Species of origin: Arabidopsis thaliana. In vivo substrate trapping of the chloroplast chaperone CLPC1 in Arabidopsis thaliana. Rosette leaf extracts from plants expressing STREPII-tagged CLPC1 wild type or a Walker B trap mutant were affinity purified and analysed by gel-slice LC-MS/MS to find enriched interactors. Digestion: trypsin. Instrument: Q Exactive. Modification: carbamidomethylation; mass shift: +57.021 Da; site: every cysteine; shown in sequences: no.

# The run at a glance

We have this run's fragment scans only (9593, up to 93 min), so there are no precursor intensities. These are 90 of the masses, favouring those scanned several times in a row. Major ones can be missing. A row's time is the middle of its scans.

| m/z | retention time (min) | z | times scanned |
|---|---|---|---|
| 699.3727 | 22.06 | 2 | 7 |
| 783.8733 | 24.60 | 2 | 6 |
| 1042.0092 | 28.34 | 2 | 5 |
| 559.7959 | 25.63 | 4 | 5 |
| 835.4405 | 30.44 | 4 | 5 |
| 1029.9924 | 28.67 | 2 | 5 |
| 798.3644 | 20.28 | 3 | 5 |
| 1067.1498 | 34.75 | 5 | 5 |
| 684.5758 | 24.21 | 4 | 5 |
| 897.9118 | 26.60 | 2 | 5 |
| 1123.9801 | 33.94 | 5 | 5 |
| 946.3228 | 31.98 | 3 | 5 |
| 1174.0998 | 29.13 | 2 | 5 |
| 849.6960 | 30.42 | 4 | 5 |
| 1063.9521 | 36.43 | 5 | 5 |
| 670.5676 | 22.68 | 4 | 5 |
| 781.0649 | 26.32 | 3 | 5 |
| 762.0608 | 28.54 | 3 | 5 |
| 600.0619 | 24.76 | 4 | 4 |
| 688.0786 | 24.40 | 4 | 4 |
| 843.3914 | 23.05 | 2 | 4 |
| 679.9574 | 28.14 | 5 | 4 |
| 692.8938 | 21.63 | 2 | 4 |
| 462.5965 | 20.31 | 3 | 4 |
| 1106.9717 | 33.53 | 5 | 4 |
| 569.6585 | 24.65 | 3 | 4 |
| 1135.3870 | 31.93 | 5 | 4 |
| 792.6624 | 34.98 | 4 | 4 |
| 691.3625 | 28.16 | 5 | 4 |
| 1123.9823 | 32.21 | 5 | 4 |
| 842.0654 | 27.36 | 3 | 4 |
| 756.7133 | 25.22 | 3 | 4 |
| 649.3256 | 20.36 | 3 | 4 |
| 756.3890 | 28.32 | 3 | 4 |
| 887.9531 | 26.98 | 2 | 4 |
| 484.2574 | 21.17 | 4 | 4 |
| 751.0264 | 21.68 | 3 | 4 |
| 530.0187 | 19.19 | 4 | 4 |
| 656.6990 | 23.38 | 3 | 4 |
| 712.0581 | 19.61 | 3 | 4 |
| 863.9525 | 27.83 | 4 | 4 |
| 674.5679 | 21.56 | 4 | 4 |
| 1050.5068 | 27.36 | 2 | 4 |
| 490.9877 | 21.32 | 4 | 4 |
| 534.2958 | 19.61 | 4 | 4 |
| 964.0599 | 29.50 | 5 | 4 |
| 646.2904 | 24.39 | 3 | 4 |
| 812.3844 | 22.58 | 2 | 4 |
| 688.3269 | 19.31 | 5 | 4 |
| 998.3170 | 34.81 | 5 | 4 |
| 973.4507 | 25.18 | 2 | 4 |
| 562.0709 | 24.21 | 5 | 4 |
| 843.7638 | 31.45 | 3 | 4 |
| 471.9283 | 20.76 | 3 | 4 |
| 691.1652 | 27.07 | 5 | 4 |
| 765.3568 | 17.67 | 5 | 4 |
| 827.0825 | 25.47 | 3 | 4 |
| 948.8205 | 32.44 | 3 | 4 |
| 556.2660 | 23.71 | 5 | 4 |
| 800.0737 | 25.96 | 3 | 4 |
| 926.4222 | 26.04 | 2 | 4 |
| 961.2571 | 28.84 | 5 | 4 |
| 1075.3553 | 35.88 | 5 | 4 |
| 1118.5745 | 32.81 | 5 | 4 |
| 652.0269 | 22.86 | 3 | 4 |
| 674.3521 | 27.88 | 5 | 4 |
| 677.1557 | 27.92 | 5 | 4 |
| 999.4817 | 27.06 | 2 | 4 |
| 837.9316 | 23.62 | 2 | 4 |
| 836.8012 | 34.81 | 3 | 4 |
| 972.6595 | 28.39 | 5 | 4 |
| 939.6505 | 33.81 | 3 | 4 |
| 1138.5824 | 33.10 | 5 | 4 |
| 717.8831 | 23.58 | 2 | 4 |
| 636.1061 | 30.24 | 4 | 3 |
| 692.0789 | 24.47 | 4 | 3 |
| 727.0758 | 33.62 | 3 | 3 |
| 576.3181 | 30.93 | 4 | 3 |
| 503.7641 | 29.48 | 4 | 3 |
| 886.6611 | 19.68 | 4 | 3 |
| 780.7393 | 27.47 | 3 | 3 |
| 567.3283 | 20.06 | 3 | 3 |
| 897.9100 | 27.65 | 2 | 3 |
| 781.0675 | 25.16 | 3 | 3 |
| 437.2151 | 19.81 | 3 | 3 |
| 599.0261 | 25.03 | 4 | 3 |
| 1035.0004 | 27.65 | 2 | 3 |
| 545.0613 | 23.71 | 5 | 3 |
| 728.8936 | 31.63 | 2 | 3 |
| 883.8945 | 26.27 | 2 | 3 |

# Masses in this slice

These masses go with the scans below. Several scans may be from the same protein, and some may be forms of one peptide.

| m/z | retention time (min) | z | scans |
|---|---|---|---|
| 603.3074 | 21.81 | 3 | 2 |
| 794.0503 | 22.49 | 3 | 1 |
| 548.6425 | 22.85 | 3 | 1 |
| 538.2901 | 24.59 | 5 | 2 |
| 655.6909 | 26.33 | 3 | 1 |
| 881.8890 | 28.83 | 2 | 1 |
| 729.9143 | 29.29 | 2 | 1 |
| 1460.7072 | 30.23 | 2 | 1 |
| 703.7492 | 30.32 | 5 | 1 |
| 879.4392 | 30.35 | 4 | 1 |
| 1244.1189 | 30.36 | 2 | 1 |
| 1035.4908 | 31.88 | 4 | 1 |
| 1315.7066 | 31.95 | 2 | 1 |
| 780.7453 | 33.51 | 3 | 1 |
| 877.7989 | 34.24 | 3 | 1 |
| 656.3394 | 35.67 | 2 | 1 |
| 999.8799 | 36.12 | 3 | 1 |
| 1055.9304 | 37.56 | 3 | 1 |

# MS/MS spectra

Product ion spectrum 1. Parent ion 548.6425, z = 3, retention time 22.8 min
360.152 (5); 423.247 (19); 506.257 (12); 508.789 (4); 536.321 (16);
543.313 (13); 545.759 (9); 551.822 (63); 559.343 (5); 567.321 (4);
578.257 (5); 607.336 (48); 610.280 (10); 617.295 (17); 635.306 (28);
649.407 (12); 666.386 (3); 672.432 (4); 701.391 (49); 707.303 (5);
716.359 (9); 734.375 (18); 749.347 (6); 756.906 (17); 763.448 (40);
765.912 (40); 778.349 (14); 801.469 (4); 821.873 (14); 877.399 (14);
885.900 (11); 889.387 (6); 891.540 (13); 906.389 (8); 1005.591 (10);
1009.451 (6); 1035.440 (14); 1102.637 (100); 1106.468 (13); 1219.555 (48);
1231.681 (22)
Peak assignments:
- 536.321: y4+
- 543.313: y9-NH3++
- 551.822: y9++
- 607.336: y10-H2O++
- 649.407: y5+
- 701.391: y12++
- 756.906: y13-H2O++
- 763.448: y6+
- 765.912: y13++
- 891.540: y7+
- 1005.591: y8+
- 1102.637: y9+
- 1231.681: y10+
Putative peptide: IEAVEPNKNLITFR
Estimated probability: 99%

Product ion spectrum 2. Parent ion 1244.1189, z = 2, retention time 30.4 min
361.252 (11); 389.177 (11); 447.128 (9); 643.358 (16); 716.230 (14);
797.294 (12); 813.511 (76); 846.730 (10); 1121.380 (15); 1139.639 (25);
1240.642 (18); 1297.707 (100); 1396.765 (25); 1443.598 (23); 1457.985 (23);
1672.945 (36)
Peak assignments:
- 361.252: y3+
- 447.128: b5+
- 716.230: b8+
- 797.294: b9-H2O+
- 813.511: y7+
- 1139.639: y11+
- 1297.707: y13+
- 1396.765: y14+
- 1672.945: y16+
Putative peptide: GGDCGPGDVYLVGTGPGDPELLTLK
Estimated probability: 90%

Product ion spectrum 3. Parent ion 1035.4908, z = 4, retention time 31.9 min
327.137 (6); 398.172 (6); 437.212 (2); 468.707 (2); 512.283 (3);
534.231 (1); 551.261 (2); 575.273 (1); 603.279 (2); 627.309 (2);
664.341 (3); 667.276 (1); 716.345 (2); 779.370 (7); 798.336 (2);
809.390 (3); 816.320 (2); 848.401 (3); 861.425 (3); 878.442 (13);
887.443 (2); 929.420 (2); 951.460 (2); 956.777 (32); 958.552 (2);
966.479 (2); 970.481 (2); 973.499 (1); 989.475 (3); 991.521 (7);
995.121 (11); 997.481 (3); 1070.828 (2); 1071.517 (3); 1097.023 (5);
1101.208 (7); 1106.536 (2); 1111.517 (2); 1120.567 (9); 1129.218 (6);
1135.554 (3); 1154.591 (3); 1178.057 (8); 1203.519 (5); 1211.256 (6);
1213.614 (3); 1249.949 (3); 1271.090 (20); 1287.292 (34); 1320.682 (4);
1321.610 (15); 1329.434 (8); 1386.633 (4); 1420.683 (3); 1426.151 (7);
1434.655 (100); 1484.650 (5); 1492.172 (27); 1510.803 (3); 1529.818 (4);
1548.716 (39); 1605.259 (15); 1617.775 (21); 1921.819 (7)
Peak assignments:
- 327.137: b2+
- 398.172: b3+
- 512.283: y4+
- 627.309: y5+
- 667.276: b6-H2O+
- 809.390: y14++
- 816.320: b7+
- 929.420: b8+
- 956.777: y25+++
- 970.481: y8+
- 995.121: y26+++
- 1178.057: y20++
- 1213.614: y10+
- 1271.090: y22++
- 1321.610: y23++
- 1426.151: b25-NH3++
- 1434.655: b25++
- 1492.172: y26++
- 1548.716: y27++
- 1605.259: y28++
- 1617.775: y14+
Putative peptide: YYAAESMLILDPETGEYSEEKTPSYGKDTLEDFFAK with an M+1 precursor
Estimated probability: 90%

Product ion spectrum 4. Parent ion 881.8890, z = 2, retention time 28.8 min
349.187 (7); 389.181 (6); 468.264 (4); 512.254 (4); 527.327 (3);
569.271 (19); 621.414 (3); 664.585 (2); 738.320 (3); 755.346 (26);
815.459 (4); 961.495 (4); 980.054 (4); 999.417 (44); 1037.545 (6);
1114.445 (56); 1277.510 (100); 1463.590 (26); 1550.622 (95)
Peak assignments:
- 349.187: y3+
- 468.264: b4-H2O+
- 512.254: y4+
- 569.271: y5+
- 738.320: y6-NH3+
- 755.346: y6+
- 999.417: y8+
- 1114.445: y9+
- 1277.510: y10+
- 1463.590: y11+
- 1550.622: y12+
Putative peptide: LVSWYDN(deam)EWGYSSR
Estimated probability: 95%

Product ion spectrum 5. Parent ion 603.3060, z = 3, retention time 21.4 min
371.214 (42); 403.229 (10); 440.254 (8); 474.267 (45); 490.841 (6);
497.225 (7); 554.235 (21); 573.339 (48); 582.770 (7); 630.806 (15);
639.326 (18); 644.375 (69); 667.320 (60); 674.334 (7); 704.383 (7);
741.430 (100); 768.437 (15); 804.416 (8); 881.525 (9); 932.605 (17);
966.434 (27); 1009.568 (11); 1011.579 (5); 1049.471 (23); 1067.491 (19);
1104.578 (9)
Peak assignments:
- 371.214: y7++
- 403.229: y3+
- 474.267: y4+
- 497.225: b4+
- 554.235: b5+
- 573.339: y5+
- 582.770: b11++
- 639.326: a6+
- 644.375: y6+
- 667.320: b6+
- 741.430: y7+
- 966.434: b9+
- 1049.471: b10-H2O+
- 1067.491: b10+
Putative peptide: LMDHGLPSDTPAVAVER
Estimated probability: 99%

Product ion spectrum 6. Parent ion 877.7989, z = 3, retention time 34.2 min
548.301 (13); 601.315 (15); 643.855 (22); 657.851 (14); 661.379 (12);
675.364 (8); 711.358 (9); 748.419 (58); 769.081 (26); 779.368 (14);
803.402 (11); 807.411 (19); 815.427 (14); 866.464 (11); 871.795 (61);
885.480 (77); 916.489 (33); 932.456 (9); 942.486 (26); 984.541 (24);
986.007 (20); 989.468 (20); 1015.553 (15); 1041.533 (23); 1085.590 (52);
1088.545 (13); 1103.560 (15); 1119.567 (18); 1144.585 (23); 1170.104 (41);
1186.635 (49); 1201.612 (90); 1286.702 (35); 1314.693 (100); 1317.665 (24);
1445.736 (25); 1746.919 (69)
Peak assignments:
- 548.301: y5+
- 601.315: b11++
- 657.851: b12++
- 661.379: y6+
- 748.419: y7+
- 803.402: b7+
- 815.427: b15-H2O++
- 871.795: prec-H2O+++
- 885.480: y8+
- 916.489: b8+
- 942.486: b17++
- 984.541: y9+
- 986.007: b18++
- 1015.553: b9+
- 1085.590: y10+
- 1119.567: b21-H2O++
- 1144.585: b10+
- 1170.104: b22-H2O++
- 1186.635: y11+
- 1201.612: b11+
- 1286.702: a12+
- 1314.693: b12+
- 1317.665: y12+
- 1445.736: b13+
- 1746.919: b16+
Putative peptide: VIN(deam)DRFGIVEGLMTTVHSITATQK
Estimated probability: 90%

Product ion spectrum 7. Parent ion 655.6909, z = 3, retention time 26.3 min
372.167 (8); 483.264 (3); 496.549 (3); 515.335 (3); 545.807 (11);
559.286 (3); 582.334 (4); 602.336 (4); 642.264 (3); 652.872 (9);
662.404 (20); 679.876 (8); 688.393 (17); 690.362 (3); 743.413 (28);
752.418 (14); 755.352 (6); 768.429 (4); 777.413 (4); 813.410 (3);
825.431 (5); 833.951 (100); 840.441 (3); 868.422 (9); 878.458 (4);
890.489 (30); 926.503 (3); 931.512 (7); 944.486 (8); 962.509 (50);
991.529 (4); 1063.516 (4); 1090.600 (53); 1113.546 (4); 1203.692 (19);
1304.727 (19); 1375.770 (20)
Peak assignments:
- 515.335: y4+
- 545.807: y9++
- 602.336: y10++
- 652.872: y11++
- 662.404: y5+
- 679.876: y12-NH3++
- 688.393: y12++
- 743.413: y13-H2O++
- 752.418: y13++
- 777.413: y6+
- 825.431: y14-NH3++
- 833.951: y14++
- 890.489: y15++
- 944.486: y8-H2O+
- 962.509: y8+
- 1090.600: y9+
- 1203.692: y10+
- 1304.727: y11+
- 1375.770: y12+
Putative peptide: NALYQATIKQGDFLLNR
Estimated probability: 99%

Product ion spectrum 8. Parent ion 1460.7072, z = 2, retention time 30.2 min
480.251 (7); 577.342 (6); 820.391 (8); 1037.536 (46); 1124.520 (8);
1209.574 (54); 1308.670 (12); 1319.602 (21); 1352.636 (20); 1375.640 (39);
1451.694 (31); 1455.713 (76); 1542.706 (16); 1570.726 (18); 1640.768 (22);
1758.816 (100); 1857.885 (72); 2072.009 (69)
Peak assignments:
- 480.251: y4+
- 1037.536: y9+
- 1209.574: y11+
- 1308.670: y12+
- 1375.640: y25++
- 1451.694: prec-H2O++
- 1455.713: y13+
- 1570.726: y14+
- 1758.816: y16+
- 1857.885: y17+
- 2072.009: y19+
Putative peptide: GILGYTEDDVVSTDFVGDNRSSIFDAK
Estimated probability: 90%

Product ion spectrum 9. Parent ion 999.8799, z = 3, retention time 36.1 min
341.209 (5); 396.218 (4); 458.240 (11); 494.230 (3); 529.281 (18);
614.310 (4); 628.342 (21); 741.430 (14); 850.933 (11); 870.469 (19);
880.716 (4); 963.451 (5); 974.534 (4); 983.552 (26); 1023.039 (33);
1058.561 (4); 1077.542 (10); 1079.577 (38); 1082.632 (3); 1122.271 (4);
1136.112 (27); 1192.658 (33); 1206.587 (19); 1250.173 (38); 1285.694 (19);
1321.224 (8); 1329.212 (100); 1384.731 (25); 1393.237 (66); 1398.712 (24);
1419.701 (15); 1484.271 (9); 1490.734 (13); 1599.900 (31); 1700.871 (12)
Peak assignments:
- 458.240: y4+
- 529.281: y5+
- 614.310: b6+
- 628.342: y6+
- 741.430: y7+
- 870.469: y8+
- 983.552: y9+
- 1023.039: y18++
- 1079.577: y19++
- 1082.632: y10+
- 1136.112: y20++
- 1192.658: y21++
- 1250.173: y22++
- 1285.694: y23++
- 1329.212: y24++
- 1384.731: y25-NH3++
- 1393.237: y25++
- 1398.712: y13+
- 1599.900: b14+
Putative peptide: VIQSADLLLYDRLVSNDVLELVAPDAR
Estimated probability: 99%

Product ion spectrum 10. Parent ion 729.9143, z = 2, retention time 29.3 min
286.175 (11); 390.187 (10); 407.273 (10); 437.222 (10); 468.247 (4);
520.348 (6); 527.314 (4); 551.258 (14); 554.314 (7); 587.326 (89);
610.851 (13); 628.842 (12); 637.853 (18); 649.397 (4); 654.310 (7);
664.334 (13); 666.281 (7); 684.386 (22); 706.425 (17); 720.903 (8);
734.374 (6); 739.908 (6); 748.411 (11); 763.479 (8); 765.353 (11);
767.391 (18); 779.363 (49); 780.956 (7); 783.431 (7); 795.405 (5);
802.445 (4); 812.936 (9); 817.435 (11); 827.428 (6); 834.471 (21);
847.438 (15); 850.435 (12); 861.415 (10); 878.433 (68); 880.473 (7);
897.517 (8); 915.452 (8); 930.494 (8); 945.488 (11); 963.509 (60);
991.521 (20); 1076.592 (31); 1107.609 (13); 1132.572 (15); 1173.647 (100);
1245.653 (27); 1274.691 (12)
Peak assignments:
- 286.175: b3+
- 468.247: PLEQ internal
- 520.348: y4+
- 587.326: y10++
- 628.842: y11-H2O++
- 637.853: y11++
- 649.397: y5+
- 654.310: PLEQGE internal
- 706.425: y6+
- 720.903: prec-H2O++
- 817.435: y7-NH3+
- 834.471: y7+
- 945.488: y8-H2O+
- 963.509: y8+
- 1076.592: y9+
- 1173.647: y10+
- 1274.691: y11+
Putative peptide: ALTPLEQGEILFK
Estimated probability: 99%

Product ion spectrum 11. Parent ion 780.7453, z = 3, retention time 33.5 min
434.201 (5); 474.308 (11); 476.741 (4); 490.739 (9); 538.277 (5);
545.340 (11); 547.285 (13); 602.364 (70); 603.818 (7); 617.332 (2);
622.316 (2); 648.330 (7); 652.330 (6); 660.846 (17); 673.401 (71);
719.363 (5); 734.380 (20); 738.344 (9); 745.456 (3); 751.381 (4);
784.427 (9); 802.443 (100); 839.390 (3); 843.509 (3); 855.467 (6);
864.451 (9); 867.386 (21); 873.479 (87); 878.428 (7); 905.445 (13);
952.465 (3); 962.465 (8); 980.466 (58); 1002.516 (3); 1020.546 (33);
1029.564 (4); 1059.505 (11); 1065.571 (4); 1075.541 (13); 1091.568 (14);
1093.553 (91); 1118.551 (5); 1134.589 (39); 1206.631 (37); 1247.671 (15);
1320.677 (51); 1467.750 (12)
Peak assignments:
- 434.201: b7++
- 474.308: y4+
- 490.739: b8++
- 538.277: b9-H2O++
- 545.340: y5+
- 547.285: b9++
- 602.364: y6+
- 603.818: b10++
- 652.330: b11-NH3++
- 660.846: b11++
- 673.401: y7+
- 734.380: b12++
- 738.344: b6+
- 784.427: y8-H2O+
- 802.443: y8+
- 839.390: a7+
- 855.467: y9-H2O+
- 867.386: b7+
- 873.479: y9+
- 962.465: b8-H2O+
- 980.466: b8+
- 1020.546: y10+
- 1075.541: b9-H2O+
- 1093.553: b9+
- 1134.589: y11+
- 1206.631: b10+
- 1247.671: y12+
- 1320.677: b11+
- 1467.750: b12+
Putative peptide: TQEEIHELLLNFAEAGATVVR
Estimated probability: 99%

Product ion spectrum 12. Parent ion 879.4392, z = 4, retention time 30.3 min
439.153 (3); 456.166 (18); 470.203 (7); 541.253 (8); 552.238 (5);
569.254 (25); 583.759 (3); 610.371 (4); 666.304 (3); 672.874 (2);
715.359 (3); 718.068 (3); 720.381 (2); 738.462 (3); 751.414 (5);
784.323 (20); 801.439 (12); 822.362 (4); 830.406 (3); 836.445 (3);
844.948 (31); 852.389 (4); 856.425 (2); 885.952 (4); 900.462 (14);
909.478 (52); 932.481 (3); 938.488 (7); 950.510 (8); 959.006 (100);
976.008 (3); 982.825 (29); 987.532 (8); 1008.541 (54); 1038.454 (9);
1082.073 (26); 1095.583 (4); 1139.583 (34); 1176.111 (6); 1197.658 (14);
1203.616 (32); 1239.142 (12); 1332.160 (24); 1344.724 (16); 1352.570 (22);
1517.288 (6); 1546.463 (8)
Peak assignments:
- 439.153: b4-NH3+
- 456.166: b4+
- 470.203: PWGE internal
- 552.238: b5-NH3+
- 569.254: b5+
- 610.371: y6+
- 666.304: b6+
- 672.874: y12++
- 738.462: y7+
- 801.439: y15++
- 836.445: y16-NH3++
- 844.948: y16++
- 852.389: b7+
- 900.462: y17-H2O++
- 909.478: y17++
- 950.510: y18-NH3++
- 959.006: y18++
- 982.825: y28+++
- 1008.541: y19++
- 1038.454: b9+
- 1082.073: y20++
- 1139.583: y21++
- 1197.658: y11+
- 1203.616: y23++
- 1239.142: y24++
- 1332.160: y26++
- 1344.724: y12+
- 1352.570: b13+
Putative peptide: NPEDIPWGEAGADFVVESTGVFTDKDKAAAHLK
Estimated probability: 90%

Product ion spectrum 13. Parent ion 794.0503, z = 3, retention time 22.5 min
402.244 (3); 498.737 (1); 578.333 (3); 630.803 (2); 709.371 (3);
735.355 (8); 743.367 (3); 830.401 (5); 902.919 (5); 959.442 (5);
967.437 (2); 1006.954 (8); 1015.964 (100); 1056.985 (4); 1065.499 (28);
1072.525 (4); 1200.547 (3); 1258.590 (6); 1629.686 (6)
Peak assignments:
- 402.244: y3+
- 735.355: y11++
- 902.919: y14++
- 967.437: y15++
- 1006.954: y16-H2O++
- 1015.964: y16++
- 1056.985: y17-NH3++
- 1065.499: y17++
Putative peptide: IHVPEGYDYELYNRNDINR
Estimated probability: 90%

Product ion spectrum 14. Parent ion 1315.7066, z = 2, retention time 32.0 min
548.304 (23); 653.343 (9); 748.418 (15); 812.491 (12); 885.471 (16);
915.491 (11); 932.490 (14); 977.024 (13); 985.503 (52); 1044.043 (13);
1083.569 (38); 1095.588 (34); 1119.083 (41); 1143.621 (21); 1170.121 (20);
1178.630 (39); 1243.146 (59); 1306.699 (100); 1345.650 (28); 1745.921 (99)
Compared with scan 6, the neutral mass is about 0.98 Da lighter. The peaks in common include scan 6's y5+, y7+ and y8+. Shifted by that mass, divided by the ion's charge: that scan's b10+ to 1143.621, b16+ to 1745.921, b18++ to 985.503.
Peak assignments:
- 548.304: y5+
- 748.418: y7+
- 885.471: y8+
- 915.491: b8+
- 985.503: b18++
- 1083.569: b20-H2O++
- 1119.083: b21-H2O++
- 1143.621: b10+
- 1170.121: b22-NH3++
- 1178.630: b22++
- 1306.699: prec-H2O++
- 1745.921: b16+
Putative peptide: VINDRFGIVEGLMTTVHSITATQK
Estimated probability: 90%

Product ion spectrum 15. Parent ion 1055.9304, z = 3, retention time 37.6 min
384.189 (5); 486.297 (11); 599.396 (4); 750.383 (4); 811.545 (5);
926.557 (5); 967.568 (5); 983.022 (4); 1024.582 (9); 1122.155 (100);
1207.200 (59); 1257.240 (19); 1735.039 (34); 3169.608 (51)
Peak assignments:
- 384.189: PANT internal
- 486.297: y4+
- 599.396: y5+
- 811.545: y7+
- 926.557: y8+
- 1122.155: y20++
- 1207.200: y22++
- 1735.039: y15+
Putative peptide: (ac)-VEPANTVGLPVNPTPLLKDELDIVIPTIR
Estimated probability: 90%

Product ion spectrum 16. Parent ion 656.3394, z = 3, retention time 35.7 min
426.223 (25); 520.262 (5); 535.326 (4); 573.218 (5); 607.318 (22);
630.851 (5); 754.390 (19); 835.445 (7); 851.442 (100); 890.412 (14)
Peak assignments:
- 426.223: y7++
- 607.318: y5+
- 754.390: y6+
- 851.442: y7+
- 890.412: b7+
Putative peptide: GIFWQEEIIPFFQNAK
Estimated probability: 90%

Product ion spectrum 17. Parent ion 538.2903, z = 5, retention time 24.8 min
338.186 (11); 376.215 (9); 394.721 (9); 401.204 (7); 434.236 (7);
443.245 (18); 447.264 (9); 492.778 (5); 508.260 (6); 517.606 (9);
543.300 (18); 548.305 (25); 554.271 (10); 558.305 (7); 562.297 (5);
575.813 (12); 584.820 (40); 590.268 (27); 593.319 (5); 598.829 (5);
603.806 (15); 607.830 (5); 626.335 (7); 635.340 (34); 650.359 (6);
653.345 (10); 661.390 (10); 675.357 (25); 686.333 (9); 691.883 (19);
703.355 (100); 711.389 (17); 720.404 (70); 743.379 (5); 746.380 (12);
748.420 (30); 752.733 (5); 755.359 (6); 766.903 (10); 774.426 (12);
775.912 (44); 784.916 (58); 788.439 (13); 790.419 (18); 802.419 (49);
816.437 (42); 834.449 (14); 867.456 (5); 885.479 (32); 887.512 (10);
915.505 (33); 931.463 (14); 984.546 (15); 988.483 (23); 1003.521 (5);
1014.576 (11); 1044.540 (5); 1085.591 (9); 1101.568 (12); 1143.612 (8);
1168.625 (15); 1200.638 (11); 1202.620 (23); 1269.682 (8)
Peak assignments: no assignments
Putative peptide: none found

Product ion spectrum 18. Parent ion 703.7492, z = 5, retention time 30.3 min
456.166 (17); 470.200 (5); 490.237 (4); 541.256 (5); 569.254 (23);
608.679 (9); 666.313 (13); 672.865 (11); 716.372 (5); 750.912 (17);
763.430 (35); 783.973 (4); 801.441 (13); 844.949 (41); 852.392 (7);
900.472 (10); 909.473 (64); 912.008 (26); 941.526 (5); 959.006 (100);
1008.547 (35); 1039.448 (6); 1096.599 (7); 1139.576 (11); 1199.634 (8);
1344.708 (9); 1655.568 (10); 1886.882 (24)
Same neutral mass as scan 12, at another charge and at about the same time. The peaks in common include that scan's y12+, y12++, y15++, y16++, y17++, y18++, y19++ and y21++.
Peak assignments:
- 456.166: b4+
- 470.200: PWGE internal
- 541.256: a5+
- 569.254: b5+
- 666.313: b6+
- 672.865: y12++
- 750.912: y14++
- 801.441: y15++
- 844.949: y16++
- 852.392: b7+
- 900.472: y17-H2O++
- 909.473: y17++
- 959.006: y18++
- 1008.547: y19++
- 1096.599: y10+
- 1139.576: y21++
- 1344.708: y12+
Putative peptide: NPEDIPWGEAGADFVVESTGVFTDKDKAAAHLK
Estimated probability: 90%

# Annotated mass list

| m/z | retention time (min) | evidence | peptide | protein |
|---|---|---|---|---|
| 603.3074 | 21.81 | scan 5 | LMDHGLPSDTPAVAVER | UPM1 |
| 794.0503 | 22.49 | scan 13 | IHVPEGYDYELYNRNDINR | RGP2 |
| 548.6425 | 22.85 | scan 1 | IEAVEPNKNLITFR | MLP28 |
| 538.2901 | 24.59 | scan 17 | unlabelled | - |
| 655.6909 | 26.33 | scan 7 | NALYQATIKQGDFLLNR | RPN7 |
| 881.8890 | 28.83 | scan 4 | LVSWYDN(deam)EWGYSSR | GAPC2 (or a close relative) |
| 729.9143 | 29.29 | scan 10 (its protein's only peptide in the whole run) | ALTPLEQGEILFK | DVR (rests on one peptide) |
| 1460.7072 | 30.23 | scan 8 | GILGYTEDDVVSTDFVGDNRSSIFDAK | GAPC2 (or a close relative) |
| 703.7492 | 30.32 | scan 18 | NPEDIPWGEAGADFVVESTGVFTDKDKAAAHLK | GAPC2 |
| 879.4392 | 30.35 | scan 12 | NPEDIPWGEAGADFVVESTGVFTDKDKAAAHLK | GAPC2 |
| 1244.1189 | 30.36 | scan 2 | GGDCGPGDVYLVGTGPGDPELLTLK | UPM1 |
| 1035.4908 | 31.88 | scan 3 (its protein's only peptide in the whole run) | YYAAESMLILDPETGEYSEEKTPSYGKDTLEDFFAK with an M+1 precursor | DVR (rests on one peptide) |
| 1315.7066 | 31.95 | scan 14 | VINDRFGIVEGLMTTVHSITATQK | GAPC2 (or a close relative) |
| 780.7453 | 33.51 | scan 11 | TQEEIHELLLNFAEAGATVVR | UPM1 |
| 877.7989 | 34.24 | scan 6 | VIN(deam)DRFGIVEGLMTTVHSITATQK | GAPC2 (or a close relative) |
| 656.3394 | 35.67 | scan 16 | GIFWQEEIIPFFQNAK | RGP2 |
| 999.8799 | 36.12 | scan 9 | VIQSADLLLYDRLVSNDVLELVAPDAR | UPM1 |
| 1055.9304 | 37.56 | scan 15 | (ac)-VEPANTVGLPVNPTPLLKDELDIVIPTIR | RGP2 |

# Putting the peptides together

- Scans 2, 5, 9 and 11: 4 peptides of S-adenosyl-L-methionine-dependent uroporphyrinogen III methyltransferase, chloroplastic (UPM1, Q42606). These scans cover residues 109-133, 137-163, 177-197 and 296-312 of its 369 residues.
- Scans 3 and 10: 2 peptides of Divinyl chlorophyllide a 8-vinyl-reductase, chloroplastic (DVR, Q1H537). These scans cover residues 309-321 and 366-401 of its 417 residues.
- Scans 4, 6, 8, 12, 14 and 18: 4 peptides of Glyceraldehyde-3-phosphate dehydrogenase GAPC2, cytosolic (GAPC2, Q9FX54). These scans cover residues 85-117, 167-190, 276-302 and 314-327 of its 338 residues. 3 of the peptides could also come from a close relative.
- Scans 13, 15 and 16: 3 peptides of UDP-arabinopyranose mutase 2 (RGP2, Q9LFW1). These scans cover residues 2-30, 59-77 and 289-304 of its 360 residues.